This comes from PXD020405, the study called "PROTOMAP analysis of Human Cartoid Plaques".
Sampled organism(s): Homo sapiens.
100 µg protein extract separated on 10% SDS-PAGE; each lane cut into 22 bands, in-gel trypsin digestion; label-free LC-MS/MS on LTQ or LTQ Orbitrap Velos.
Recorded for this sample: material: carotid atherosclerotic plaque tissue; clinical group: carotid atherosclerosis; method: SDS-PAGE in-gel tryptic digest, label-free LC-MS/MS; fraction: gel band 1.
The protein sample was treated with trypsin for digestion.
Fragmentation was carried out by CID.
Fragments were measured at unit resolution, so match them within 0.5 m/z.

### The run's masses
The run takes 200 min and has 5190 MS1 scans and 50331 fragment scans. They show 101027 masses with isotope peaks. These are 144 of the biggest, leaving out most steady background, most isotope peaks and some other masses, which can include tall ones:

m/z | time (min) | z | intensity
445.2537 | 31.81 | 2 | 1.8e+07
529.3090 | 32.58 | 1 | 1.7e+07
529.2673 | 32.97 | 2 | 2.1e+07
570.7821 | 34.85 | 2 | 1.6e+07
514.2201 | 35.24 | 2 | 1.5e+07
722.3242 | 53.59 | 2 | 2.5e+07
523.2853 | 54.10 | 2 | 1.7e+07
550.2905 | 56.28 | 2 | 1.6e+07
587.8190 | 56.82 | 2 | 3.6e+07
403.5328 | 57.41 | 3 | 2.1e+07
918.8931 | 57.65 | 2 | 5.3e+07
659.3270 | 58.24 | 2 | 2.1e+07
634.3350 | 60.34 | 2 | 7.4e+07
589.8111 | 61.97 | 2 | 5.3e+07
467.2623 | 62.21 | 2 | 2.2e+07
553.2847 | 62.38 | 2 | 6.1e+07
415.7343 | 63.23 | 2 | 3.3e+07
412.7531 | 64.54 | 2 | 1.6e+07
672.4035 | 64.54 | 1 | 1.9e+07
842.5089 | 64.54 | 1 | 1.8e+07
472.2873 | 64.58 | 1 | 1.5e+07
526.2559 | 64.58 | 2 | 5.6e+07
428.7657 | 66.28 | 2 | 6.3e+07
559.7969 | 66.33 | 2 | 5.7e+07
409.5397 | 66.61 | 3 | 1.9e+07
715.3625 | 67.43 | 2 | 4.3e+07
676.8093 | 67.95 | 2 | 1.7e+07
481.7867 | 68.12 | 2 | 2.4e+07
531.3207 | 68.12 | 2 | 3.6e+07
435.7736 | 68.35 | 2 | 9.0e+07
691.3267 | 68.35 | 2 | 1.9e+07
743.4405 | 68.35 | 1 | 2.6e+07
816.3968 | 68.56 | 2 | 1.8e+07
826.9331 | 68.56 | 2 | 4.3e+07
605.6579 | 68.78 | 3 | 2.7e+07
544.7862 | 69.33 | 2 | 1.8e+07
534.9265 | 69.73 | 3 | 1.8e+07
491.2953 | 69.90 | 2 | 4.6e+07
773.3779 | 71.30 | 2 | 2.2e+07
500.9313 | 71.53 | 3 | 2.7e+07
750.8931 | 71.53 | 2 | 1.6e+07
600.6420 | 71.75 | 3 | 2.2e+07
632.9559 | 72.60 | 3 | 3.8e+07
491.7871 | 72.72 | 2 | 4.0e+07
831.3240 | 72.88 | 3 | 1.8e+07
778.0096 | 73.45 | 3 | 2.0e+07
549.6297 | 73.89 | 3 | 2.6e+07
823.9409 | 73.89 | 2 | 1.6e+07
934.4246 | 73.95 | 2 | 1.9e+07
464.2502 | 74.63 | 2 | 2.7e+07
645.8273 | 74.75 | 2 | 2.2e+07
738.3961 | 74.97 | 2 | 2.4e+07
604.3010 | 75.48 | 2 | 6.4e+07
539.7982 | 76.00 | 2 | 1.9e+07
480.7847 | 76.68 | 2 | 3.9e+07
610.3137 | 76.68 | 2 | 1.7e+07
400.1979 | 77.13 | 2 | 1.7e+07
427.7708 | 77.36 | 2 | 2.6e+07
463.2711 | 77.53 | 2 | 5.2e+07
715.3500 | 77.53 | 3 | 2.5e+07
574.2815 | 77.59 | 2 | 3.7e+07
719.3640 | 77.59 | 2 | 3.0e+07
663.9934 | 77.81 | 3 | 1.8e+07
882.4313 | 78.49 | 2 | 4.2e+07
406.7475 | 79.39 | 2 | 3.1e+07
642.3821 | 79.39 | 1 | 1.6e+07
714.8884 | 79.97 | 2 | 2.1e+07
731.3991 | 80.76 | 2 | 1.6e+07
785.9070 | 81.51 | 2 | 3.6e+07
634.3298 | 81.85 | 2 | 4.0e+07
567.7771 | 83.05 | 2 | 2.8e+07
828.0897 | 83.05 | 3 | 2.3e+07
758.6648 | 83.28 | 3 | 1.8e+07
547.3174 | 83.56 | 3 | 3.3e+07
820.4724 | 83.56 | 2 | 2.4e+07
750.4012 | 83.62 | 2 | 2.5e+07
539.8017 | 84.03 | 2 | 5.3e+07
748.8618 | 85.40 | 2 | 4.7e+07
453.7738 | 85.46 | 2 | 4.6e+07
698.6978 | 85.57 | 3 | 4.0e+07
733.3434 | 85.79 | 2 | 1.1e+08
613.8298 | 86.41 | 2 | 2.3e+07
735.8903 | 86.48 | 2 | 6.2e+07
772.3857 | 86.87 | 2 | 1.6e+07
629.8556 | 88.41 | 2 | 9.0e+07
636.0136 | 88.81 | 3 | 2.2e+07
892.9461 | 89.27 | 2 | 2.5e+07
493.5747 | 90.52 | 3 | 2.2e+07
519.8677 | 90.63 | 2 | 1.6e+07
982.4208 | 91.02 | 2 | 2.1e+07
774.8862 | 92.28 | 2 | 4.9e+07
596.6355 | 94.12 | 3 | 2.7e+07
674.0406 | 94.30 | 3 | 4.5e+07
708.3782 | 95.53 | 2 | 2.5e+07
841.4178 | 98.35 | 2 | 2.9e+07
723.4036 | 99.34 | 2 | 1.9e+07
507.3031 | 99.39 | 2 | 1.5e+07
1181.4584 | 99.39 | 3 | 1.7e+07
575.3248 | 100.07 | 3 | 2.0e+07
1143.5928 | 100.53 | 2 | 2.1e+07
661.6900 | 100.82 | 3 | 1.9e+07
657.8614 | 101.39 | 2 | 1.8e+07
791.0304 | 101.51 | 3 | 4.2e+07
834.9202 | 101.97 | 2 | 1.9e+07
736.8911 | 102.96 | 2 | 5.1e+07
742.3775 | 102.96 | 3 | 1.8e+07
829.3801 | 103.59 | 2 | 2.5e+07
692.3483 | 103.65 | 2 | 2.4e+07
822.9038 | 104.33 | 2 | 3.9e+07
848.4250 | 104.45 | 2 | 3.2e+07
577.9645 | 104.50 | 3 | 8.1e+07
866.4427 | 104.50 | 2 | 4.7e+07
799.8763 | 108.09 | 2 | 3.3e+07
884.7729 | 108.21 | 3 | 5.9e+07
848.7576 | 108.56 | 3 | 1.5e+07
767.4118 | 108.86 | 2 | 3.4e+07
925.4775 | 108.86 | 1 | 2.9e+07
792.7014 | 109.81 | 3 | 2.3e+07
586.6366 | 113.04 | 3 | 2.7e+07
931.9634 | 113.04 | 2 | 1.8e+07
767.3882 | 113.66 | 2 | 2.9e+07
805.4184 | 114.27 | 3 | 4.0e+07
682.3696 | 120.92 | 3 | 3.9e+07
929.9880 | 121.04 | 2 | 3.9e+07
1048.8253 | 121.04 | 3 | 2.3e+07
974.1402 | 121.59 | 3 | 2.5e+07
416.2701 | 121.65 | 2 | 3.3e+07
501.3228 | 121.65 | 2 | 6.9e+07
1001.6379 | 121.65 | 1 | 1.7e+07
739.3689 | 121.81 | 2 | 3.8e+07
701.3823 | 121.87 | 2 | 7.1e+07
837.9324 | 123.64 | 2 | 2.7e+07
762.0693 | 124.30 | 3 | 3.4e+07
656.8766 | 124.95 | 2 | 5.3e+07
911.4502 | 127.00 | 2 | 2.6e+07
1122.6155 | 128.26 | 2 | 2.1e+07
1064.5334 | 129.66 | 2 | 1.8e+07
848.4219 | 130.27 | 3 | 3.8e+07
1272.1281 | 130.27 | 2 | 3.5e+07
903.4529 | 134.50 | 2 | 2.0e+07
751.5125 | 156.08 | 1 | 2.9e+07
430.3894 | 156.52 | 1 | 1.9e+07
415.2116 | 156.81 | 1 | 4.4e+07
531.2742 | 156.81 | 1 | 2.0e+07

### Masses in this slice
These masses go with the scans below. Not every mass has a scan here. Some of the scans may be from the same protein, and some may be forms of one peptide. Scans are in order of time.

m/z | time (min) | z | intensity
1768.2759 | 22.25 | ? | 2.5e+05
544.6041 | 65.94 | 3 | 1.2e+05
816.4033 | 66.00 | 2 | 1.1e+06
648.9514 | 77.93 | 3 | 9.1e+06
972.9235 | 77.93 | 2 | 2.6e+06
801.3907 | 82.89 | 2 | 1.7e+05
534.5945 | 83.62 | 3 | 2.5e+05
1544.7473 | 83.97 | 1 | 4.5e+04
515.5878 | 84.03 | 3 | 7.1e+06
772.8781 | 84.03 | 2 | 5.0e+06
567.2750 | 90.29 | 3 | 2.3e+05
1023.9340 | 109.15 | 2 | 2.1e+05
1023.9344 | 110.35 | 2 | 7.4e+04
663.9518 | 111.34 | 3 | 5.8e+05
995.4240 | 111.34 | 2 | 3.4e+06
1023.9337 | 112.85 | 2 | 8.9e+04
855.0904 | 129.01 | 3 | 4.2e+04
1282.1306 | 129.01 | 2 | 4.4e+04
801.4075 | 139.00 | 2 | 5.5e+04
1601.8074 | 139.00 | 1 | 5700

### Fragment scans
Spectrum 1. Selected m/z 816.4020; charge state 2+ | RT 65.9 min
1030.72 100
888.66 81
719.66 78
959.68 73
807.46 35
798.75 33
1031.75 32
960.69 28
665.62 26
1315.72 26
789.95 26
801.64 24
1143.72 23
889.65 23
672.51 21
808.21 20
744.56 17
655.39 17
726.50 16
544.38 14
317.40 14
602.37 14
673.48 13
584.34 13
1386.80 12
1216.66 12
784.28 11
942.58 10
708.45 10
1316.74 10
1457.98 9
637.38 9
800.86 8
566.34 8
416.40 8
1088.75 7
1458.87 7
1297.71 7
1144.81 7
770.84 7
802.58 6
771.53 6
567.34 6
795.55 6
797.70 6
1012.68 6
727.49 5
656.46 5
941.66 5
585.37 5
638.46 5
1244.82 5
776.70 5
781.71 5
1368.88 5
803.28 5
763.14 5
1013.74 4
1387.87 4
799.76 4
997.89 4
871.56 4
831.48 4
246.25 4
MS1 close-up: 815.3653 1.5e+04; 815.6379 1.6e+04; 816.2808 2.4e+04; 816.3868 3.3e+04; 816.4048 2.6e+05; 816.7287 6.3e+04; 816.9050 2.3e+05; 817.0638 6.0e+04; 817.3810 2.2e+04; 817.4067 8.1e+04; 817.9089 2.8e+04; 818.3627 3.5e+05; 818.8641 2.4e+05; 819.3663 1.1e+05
Fragment matches: 246.25 (y2 +AR); 317.40 (y3 +A); 416.40 (y4 +V); 544.38 (y5 +Q); 672.51 (y6 +Q); 801.64 (y7 +E); 888.66 (y8 +S); 959.68 (y9 +A); 1030.72 (y10 +A); 1143.72 (y11 +I); 1244.82 (y12 +T); 602.37 (b6); 673.48 (b7 +A); 744.56 (b8 +A); 831.48 (b9 +S); 1088.75 (b11 +EQ); 1216.66 (b12 +Q); 1315.72 (b13 +V); 1386.80 (b14 +A); 1457.98 (b15 +A); 871.56 (y8-NH3); 941.66 (y9-H2O); 1012.68 (y10-H2O); 584.34 (b6-H2O); 655.39 (b7-H2O); 726.50 (b8-H2O); 1297.71 (b13-H2O); 1368.88 (b14-H2O); 942.58 (b10-H2O or y9-NH3); 807.46 (precursor-H2O++); 802.58 (y7 M+1); 889.65 (y8 M+1); 1031.75 (y10 M+1); 1144.81 (y11 M+1); 1316.74 (b13 M+1); 1387.87 (b14 M+1); 1458.87 (b15 M+1)
Call: GQDSTIAASEQQVAAR
Reliability: 99%
Protein: Versican core protein (VCAN, P13611)

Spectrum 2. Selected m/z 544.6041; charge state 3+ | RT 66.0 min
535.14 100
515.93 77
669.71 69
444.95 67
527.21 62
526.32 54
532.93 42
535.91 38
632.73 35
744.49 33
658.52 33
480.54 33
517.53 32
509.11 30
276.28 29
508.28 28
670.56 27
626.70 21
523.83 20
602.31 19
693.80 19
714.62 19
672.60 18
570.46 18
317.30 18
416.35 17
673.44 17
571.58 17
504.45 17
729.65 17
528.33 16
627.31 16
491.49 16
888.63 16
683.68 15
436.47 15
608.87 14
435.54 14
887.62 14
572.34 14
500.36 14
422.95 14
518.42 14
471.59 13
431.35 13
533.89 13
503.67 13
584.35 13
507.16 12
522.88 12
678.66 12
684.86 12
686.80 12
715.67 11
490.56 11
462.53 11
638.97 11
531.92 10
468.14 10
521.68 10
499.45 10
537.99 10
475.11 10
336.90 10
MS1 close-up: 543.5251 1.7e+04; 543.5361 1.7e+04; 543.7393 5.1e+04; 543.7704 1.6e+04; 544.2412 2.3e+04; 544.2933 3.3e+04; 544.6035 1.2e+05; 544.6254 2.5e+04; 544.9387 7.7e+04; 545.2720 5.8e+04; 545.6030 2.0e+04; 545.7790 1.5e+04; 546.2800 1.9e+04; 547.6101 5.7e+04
The same neutral mass as scan 1, at another charge and at about the same time. Recurring here: scan 1's b6, b8, y3, y6 and y8.
Fragment matches: 317.30 (y3 +AAR); 672.60 (y6 +QQV); 888.63 (y8 +SE); 444.95 (y8++); 480.54 (y9++ +A); 515.93 (y10++ +A); 602.31 (b6); 744.49 (b8 +AA); 608.87 (b12++); 658.52 (b13++ +V); 729.65 (b15++ +AA); 526.32 (y5-H2O); 584.35 (b6-H2O); 416.35 (y4 or b9++)
Call: GQDSTIAASEQQVAAR
Reliability: 90%
Protein: Versican core protein (VCAN, P13611)

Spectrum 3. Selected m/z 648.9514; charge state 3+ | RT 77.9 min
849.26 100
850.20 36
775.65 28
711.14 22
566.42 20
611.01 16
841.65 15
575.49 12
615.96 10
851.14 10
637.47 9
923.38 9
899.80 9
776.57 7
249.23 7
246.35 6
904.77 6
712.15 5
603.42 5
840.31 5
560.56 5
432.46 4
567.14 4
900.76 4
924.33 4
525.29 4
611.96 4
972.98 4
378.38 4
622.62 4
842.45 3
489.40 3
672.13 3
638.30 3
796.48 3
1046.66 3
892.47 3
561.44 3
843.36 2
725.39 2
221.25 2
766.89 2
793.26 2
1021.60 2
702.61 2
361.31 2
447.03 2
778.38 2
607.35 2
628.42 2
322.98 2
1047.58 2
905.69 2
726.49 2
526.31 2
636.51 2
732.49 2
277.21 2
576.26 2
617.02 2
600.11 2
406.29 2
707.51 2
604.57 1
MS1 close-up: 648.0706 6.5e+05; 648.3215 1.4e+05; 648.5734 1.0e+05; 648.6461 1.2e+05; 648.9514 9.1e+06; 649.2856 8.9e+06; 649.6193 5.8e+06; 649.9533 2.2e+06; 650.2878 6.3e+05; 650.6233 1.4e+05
Fragment matches: 246.35 (y2 +AR); 361.31 (y3 +D); 489.40 (y4 +Q); 603.42 (y5 +N); 892.47 (y7 +C(cam)E); 1021.60 (y8 +E); 575.49 (y9++ +K); 611.01 (y10++ +A); 711.14 (y12++ +EA); 775.65 (y13++ +E); 849.26 (y14++ +F); 899.80 (y15++ +T); 249.23 (b2 +FT); 525.29 (b4 +FE); 725.39 (b6 +EA); 796.48 (b7 +A); 607.35 (b10++ +KEC(cam)); 672.13 (b11++ +E); 637.47 (y11-H2O++); 841.65 (b14-H2O++); 221.25 (a2); 566.42 (y9-H2O++ or y14+++); 526.31 (b4 M+1); 604.57 (y5 M+1)
Call: FTFEEAAKEC(cam)ENQDAR
Reliability: 99%
Protein: Versican core protein (VCAN, P13611)

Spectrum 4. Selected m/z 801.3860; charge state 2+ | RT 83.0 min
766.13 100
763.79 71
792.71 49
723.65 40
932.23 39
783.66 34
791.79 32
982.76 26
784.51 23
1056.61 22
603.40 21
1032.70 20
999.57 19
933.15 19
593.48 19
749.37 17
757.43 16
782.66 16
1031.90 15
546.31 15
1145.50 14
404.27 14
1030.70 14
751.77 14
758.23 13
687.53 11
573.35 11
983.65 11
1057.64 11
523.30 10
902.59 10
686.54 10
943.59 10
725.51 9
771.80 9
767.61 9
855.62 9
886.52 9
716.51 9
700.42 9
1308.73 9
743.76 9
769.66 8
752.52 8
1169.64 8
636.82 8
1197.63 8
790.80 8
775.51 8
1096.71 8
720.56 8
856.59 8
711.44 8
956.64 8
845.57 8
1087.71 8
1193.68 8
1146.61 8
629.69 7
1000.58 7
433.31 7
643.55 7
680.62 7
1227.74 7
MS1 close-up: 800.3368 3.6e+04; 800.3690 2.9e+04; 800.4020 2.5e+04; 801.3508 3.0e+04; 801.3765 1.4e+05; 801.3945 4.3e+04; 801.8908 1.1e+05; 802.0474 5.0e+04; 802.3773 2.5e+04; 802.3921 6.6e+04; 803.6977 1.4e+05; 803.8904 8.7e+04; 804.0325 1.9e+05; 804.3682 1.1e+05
Fragment matches: no assignments
Call: unidentified

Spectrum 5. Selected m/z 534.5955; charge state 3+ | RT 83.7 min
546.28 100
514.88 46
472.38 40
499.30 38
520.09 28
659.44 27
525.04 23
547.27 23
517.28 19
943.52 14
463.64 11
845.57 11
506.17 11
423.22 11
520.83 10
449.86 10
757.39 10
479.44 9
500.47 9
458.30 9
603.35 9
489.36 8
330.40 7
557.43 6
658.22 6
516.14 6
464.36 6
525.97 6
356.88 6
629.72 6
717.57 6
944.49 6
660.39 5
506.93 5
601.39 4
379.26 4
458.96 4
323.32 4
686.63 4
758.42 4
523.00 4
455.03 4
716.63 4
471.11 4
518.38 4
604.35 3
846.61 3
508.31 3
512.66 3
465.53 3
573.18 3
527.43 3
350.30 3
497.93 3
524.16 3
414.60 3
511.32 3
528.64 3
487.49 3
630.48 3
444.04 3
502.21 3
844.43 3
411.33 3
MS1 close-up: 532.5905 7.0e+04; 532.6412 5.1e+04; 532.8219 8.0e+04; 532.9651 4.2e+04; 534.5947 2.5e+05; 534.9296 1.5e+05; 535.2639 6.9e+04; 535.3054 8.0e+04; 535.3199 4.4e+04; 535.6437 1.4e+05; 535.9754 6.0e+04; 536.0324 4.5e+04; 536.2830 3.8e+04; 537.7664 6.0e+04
Fragment matches: 489.36 (y4); 546.28 (y5 +G); 659.44 (y6 +I); 330.40 (y6++); 845.57 (y7 +W); 423.22 (y7++); 757.39 (b6); 379.26 (b6++); 943.52 (b7 +W); 472.38 (b7++); 557.43 (b9++ +IG); 323.32 (a3); 547.27 (y5 M+1); 660.39 (y6 M+1); 758.42 (b6 M+1); 846.61 (y7 M+1); 944.49 (b7 M+1)
Call: VGH(cam)DYQWIGLNDK
Reliability: 15%
Close rivals: VGHD(cam)YQWIGLNDK (15%); (cam)-VGHDYQWIGLNDK (5%)
Protein: Versican core protein (VCAN, P13611), if the peptide is right

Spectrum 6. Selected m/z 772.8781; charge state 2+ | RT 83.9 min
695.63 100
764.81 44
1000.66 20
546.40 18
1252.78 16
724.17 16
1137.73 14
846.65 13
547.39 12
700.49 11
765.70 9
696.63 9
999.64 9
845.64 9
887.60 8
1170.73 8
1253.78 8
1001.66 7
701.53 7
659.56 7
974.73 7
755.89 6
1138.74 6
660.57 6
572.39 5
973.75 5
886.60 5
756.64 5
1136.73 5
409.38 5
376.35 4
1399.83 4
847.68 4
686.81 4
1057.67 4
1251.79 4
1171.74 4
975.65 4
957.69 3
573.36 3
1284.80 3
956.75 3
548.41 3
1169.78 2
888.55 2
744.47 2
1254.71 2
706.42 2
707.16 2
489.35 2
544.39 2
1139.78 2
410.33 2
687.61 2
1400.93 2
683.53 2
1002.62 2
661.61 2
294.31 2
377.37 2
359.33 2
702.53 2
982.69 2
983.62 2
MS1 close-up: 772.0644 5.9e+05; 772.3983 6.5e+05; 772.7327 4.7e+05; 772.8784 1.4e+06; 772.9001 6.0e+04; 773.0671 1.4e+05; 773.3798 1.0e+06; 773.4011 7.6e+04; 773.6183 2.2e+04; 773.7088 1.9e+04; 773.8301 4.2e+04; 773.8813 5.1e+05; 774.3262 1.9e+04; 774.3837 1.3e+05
Fragment matches: 376.35 (y3 +NDK); 489.35 (y4 +L); 546.40 (y5 +G); 659.56 (y6 +I); 845.64 (y7 +W); 973.75 (y8 +Q); 1136.73 (y9 +Y); 1251.79 (y10 +D); 294.31 (b3 +VGH); 409.38 (b4 +D); 572.39 (b5 +Y); 700.49 (b6 +Q); 886.60 (b7 +W); 999.64 (b8 +I); 1169.78 (b10 +GL); 359.33 (y3-NH3); 544.39 (a5)
Call: VGHDYQWIGLNDK
Reliability: 99%
Protein: Versican core protein (VCAN, P13611)

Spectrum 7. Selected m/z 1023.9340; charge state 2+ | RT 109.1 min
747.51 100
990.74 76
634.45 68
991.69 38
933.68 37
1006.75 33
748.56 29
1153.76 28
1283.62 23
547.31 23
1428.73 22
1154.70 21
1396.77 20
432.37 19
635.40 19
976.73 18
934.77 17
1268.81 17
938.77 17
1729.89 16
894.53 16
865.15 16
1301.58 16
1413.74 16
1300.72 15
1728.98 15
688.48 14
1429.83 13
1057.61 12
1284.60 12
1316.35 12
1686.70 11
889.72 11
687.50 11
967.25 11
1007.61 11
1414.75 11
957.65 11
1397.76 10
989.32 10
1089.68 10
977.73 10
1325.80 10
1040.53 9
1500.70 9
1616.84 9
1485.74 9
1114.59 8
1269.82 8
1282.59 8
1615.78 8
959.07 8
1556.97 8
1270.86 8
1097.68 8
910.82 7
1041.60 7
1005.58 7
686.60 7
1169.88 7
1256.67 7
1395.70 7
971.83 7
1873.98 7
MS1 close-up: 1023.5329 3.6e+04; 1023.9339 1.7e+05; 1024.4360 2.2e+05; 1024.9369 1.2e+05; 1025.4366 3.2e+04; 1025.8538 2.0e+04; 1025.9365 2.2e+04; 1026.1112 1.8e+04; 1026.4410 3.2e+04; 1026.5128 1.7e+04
Fragment matches: 432.37 (y4); 547.31 (y5 +D); 634.45 (y6 +S); 747.51 (y7 +L); 933.68 (y8 +W); 990.74 (y9 +G); 1153.76 (y10 +Y); 1268.81 (y11 +D); 1428.73 (y12 +C(cam)); 1556.97 (y13 +Q); 1728.98 (y14 +D(cam)); 865.15 (y14++); 938.77 (y15++ +F); 967.25 (y16++ +G); 894.53 (b7); 1057.61 (b8 +Y); 1114.59 (b9 +G); 1300.72 (b10 +W); 1413.74 (b11 +L); 1500.70 (b12 +S); 1615.78 (b13 +D); 1686.70 (b14 +A); 1040.53 (b8-NH3); 1097.68 (b9-NH3); 1282.59 (b10-H2O); 1283.62 (b10-NH3); 1395.70 (b11-H2O); 1396.77 (b11-NH3); 635.40 (y6 M+1); 748.56 (y7 M+1); 934.77 (y8 M+1); 991.69 (y9 M+1); 1041.60 (b8-NH3 M+1); 1154.70 (y10 M+1); 1269.82 (y11 M+1); 1284.60 (b10-NH3 M+1); 1397.76 (b11-NH3 M+1); 1414.75 (b11 M+1); 1429.83 (y12 M+1); 1616.84 (b13 M+1); 1729.89 (y14 M+1)
Call: NGFD(cam)QC(cam)DYGWLSDASVR
Reliability: 70%
Close rivals: NGFDQC(cam)D(cam)YGWLSDASVR (10%); (cam)-NGFDQC(cam)DYGWLSDASVR (10%)
Protein: Versican core protein (VCAN, P13611)

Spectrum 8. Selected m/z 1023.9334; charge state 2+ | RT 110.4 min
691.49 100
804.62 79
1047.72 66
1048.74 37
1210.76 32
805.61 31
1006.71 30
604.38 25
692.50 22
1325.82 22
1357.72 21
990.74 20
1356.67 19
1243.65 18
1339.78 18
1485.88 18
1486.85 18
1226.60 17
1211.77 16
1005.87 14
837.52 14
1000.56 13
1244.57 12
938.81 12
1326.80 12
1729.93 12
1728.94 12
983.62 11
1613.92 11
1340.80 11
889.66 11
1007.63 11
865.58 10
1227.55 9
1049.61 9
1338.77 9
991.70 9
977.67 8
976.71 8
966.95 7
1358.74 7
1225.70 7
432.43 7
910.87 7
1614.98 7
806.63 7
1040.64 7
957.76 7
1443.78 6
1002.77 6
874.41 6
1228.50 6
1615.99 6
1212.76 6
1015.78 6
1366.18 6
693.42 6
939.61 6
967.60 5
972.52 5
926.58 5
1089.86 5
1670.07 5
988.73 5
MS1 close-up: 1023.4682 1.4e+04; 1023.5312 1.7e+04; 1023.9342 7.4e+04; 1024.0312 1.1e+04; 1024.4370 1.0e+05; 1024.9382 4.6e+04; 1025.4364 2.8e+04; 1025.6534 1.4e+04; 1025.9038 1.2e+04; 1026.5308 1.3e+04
Fragment matches: 432.43 (y4); 604.38 (y5 +D(cam)); 691.49 (y6 +S); 804.62 (y7 +L); 990.74 (y8 +W); 1047.72 (y9 +G); 1210.76 (y10 +Y); 1325.82 (y11 +D); 1485.88 (y12 +C(cam)); 1613.92 (y13 +Q); 1728.94 (y14 +D); 938.81 (y15++ +F); 837.52 (b7); 1000.56 (b8 +Y); 1243.65 (b10 +GW); 1356.67 (b11 +L); 1443.78 (b12 +S); 1040.64 (b9-NH3); 1225.70 (b10-H2O); 1226.60 (b10-NH3); 1338.77 (b11-H2O); 1339.78 (b11-NH3); 972.52 (a8); 692.50 (y6 M+1); 805.61 (y7 M+1); 991.70 (y8 M+1); 1048.74 (y9 M+1); 1211.77 (y10 M+1); 1227.55 (b10-NH3 M+1); 1244.57 (b10 M+1); 1326.80 (y11 M+1); 1340.80 (b11-NH3 M+1); 1486.85 (y12 M+1); 1614.98 (y13 M+1); 1729.93 (y14 M+1)
Call: NGFDQC(cam)DYGWLSD(cam)ASVR
Reliability: 90%
Protein: Versican core protein (VCAN, P13611)

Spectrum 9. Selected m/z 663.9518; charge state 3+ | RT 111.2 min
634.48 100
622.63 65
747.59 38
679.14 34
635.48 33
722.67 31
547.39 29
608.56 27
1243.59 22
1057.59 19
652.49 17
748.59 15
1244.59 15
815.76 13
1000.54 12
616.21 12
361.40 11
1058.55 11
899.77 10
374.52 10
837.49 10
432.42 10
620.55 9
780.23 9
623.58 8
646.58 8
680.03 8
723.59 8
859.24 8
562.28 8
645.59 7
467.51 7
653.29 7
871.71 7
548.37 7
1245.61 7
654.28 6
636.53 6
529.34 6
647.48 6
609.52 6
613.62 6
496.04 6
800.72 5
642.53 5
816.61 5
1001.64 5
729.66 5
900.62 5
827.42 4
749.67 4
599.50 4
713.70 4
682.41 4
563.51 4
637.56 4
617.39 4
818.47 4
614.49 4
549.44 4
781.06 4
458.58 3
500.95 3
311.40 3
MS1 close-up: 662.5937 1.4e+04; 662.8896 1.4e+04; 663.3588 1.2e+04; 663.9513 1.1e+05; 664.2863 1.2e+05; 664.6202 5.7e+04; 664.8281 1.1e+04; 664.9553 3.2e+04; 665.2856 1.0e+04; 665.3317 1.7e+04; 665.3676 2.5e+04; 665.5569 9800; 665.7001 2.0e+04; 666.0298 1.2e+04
Against scan 8, this peptide measures about 57.02 Da lighter. The peaks in common include that scan's b7, b8, b10 and y4. Shifted by that mass: that scan's y5 to 547.39, y6 to 634.48, y7 to 747.59.
Fragment matches: 361.40 (y3 +SVR); 432.42 (y4 +A); 547.39 (y5 +D); 634.48 (y6 +S); 747.59 (y7 +L); 374.52 (y7++); 467.51 (y8++ +W); 496.04 (y9++ +G); 562.28 (b5); 837.49 (b7 +C(cam)D); 1000.54 (b8 +Y); 500.95 (b8++); 1057.59 (b9 +G); 1243.59 (b10 +W); 622.63 (b10++); 679.14 (b11++ +L); 722.67 (b12++ +S); 780.23 (b13++ +D); 815.76 (b14++ +A); 859.24 (b15++ +S); 899.77 (b16-H2O++); 548.37 (y5 M+1); 635.48 (y6 M+1); 748.59 (y7 M+1); 1001.64 (b8 M+1); 1058.55 (b9 M+1); 1244.59 (b10 M+1)
Call: NGFDQC(cam)DYGWLSDASVR
Reliability: 99%
Protein: Versican core protein (VCAN, P13611)

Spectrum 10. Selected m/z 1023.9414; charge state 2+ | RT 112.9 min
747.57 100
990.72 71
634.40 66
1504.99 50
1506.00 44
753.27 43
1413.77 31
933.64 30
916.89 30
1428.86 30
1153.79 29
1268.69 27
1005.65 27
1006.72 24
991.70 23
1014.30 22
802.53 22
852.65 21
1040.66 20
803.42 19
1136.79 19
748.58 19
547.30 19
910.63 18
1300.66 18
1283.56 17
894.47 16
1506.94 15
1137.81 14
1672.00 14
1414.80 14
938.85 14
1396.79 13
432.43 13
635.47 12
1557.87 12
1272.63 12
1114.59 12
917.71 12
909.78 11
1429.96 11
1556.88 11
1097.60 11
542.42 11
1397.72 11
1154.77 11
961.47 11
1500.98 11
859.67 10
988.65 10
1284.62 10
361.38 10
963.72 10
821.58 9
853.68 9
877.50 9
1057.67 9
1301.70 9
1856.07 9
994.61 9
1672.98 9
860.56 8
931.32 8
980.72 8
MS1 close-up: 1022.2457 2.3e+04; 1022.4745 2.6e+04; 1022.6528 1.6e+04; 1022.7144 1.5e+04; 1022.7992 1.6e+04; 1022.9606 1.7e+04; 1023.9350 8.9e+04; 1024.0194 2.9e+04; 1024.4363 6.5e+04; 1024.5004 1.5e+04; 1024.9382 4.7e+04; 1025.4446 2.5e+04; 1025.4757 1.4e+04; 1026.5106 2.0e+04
Fragment matches: 361.38 (y3 +SVR); 432.43 (y4 +A); 547.30 (y5 +D); 634.40 (y6 +S); 747.57 (y7 +L); 933.64 (y8 +W); 990.72 (y9 +G); 1153.79 (y10 +Y); 1268.69 (y11 +D); 1428.86 (y12 +C(cam)); 1556.88 (y13 +Q); 1672.00 (y14 +D); 938.85 (y16++ +GF); 894.47 (b7); 1057.67 (b8 +Y); 1114.59 (b9 +G); 1300.66 (b10 +W); 1413.77 (b11 +L); 1136.79 (y10-NH3); 877.50 (b7-NH3); 1040.66 (b8-NH3); 1097.60 (b9-NH3); 1283.56 (b10-NH3); 1396.79 (b11-NH3); 635.47 (y6 M+1); 748.58 (y7 M+1); 991.70 (y9 M+1); 1137.81 (y10-NH3 M+1); 1154.77 (y10 M+1); 1284.62 (b10-NH3 M+1); 1301.70 (b10 M+1); 1397.72 (b11-NH3 M+1); 1414.80 (b11 M+1); 1429.96 (y12 M+1); 1557.87 (y13 M+1); 1672.98 (y14 M+1)
Call: (cam)-NGFDQC(cam)DYGWLSDASVR
Reliability: 45%
Close rivals: NGFD(cam)QC(cam)DYGWLSDASVR (35%)
Protein: Versican core protein (VCAN, P13611), if the peptide is right

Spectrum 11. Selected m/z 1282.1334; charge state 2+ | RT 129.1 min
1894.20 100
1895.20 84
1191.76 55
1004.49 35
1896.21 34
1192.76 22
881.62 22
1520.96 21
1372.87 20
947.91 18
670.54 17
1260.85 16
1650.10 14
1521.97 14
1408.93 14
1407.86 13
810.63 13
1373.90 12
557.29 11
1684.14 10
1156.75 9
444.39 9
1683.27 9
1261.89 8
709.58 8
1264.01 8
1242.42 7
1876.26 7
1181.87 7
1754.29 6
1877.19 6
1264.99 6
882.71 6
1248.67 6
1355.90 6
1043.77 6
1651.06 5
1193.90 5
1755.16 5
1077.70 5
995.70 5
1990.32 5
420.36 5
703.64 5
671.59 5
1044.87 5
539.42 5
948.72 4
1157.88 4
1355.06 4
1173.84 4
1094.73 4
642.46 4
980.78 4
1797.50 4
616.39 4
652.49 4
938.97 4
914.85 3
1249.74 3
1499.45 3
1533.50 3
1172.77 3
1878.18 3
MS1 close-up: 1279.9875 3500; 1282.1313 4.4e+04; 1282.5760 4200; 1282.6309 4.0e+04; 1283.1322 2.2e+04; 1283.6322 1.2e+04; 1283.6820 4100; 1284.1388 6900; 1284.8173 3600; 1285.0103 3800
Fragment matches: 420.36 (y4); 709.58 (y7 +SSD); 810.63 (y8 +T); 881.62 (y9 +A); 980.78 (y10 +V); 1094.73 (y11 +N); 1191.76 (y12 +P); 1407.86 (y14 +ES); 1520.96 (y15 +L); 1650.10 (y16 +E); 1894.20 (y18 +PF); 947.91 (y18++); 444.39 (b4); 557.29 (b5 +I); 670.54 (b6 +L); 914.85 (b8 +PF); 1043.77 (b9 +E); 1156.75 (b10 +L); 1372.87 (b12 +ES); 1683.27 (b15 +PNV); 1754.29 (b16 +A); 1077.70 (y11-NH3); 1173.84 (y12-H2O); 1260.85 (y13-H2O); 1876.26 (y18-H2O); 539.42 (b5-H2O); 652.49 (b6-H2O); 1355.06 (b12-H2O); 1355.90 (b12-NH3); 642.46 (a6); 671.59 (b6 M+1); 882.71 (y9 M+1); 1044.87 (b9 M+1); 1157.88 (b10 M+1); 1192.76 (y12 M+1); 1261.89 (y13-H2O M+1); 1373.90 (b12 M+1); 1408.93 (y14 M+1); 1521.97 (y15 M+1); 1651.06 (y16 M+1); 1684.14 (b15 M+1); 1755.16 (b16 M+1); 1895.20 (y18 M+1)
Call: SDQLILPFELESPNVATSSDSGTR
Reliability: 99%
Protein: Versican core protein (VCAN, P13611)

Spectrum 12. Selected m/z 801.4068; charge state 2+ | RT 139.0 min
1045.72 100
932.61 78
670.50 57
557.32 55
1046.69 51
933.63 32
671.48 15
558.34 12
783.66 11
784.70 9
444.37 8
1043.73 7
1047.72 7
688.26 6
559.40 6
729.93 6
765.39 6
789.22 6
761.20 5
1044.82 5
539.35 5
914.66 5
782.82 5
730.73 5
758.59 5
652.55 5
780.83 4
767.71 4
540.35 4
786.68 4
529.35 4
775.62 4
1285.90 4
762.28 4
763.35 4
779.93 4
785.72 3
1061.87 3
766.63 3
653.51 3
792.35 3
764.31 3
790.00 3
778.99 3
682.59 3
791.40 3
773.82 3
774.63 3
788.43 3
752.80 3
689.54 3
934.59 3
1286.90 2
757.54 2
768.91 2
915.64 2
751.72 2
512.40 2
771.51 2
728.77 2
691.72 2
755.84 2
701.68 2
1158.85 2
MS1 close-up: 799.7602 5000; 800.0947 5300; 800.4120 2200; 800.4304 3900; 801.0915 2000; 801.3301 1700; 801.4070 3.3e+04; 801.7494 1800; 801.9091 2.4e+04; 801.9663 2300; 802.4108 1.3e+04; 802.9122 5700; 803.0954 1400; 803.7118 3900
Relative to scan 11, this peptide measures about 961.45 Da lighter. Recurring here: scan 11's b4, b5, b6 and b9. Moved by the same mass: that scan's y15 to 559.40 (y5 here), y18 to 932.61 (y8 here).
Fragment matches: 559.40 (y5); 932.61 (y8 +PFE); 1045.72 (y9 +L); 444.37 (b4); 557.32 (b5 +I); 670.50 (b6 +L); 767.71 (b7 +P); 1043.73 (b9 +FE); 1285.90 (b11 +LE); 539.35 (b5-H2O); 652.55 (b6-H2O); 529.35 (a5); 558.34 (b5 M+1); 671.48 (b6 M+1); 768.91 (b7 M+1); 933.63 (y8 M+1); 1044.82 (b9 M+1); 1046.69 (y9 M+1); 1286.90 (b11 M+1)
Call: SDQLILPFELESPN
Reliability: 99%
Protein: Versican core protein (VCAN, P13611)

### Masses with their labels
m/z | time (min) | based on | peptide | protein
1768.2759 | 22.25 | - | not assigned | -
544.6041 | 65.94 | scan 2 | GQDSTIAASEQQVAAR | VCAN
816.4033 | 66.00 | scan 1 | GQDSTIAASEQQVAAR | VCAN
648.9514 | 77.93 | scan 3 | FTFEEAAKEC(cam)ENQDAR | VCAN
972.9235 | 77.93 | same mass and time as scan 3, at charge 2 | FTFEEAAKEC(cam)ENQDAR | VCAN
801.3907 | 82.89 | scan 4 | not assigned | -
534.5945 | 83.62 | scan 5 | VGH(cam)DYQWIGLNDK (only a guess) | VCAN, if the peptide is right
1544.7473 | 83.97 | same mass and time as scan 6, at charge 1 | VGHDYQWIGLNDK | VCAN
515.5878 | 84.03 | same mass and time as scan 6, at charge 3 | VGHDYQWIGLNDK | VCAN
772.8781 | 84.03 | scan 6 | VGHDYQWIGLNDK | VCAN
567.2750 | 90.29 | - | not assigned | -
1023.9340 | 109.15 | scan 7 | NGFD(cam)QC(cam)DYGWLSDASVR (site uncertain) | VCAN
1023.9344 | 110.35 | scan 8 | NGFDQC(cam)DYGWLSD(cam)ASVR | VCAN
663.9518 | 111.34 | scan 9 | NGFDQC(cam)DYGWLSDASVR | VCAN
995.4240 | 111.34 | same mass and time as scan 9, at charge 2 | NGFDQC(cam)DYGWLSDASVR | VCAN
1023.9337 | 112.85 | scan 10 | (cam)-NGFDQC(cam)DYGWLSDASVR (only a guess) | VCAN, if the peptide is right
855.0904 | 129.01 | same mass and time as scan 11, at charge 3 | SDQLILPFELESPNVATSSDSGTR | VCAN
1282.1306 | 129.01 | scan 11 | SDQLILPFELESPNVATSSDSGTR | VCAN
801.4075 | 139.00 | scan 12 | SDQLILPFELESPN | VCAN
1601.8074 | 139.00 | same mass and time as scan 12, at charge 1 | SDQLILPFELESPN | VCAN

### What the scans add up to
- Scans 1, 2, 3, 6, 7, 8, 9, 11 and 12: 6 peptides of Versican core protein (VCAN, P13611). These scans cover residues 261-276, 289-305, 1747-1770, 3021-3036 and 3219-3231 of its 3396 residues. Scans 5 and 10 may belong here too.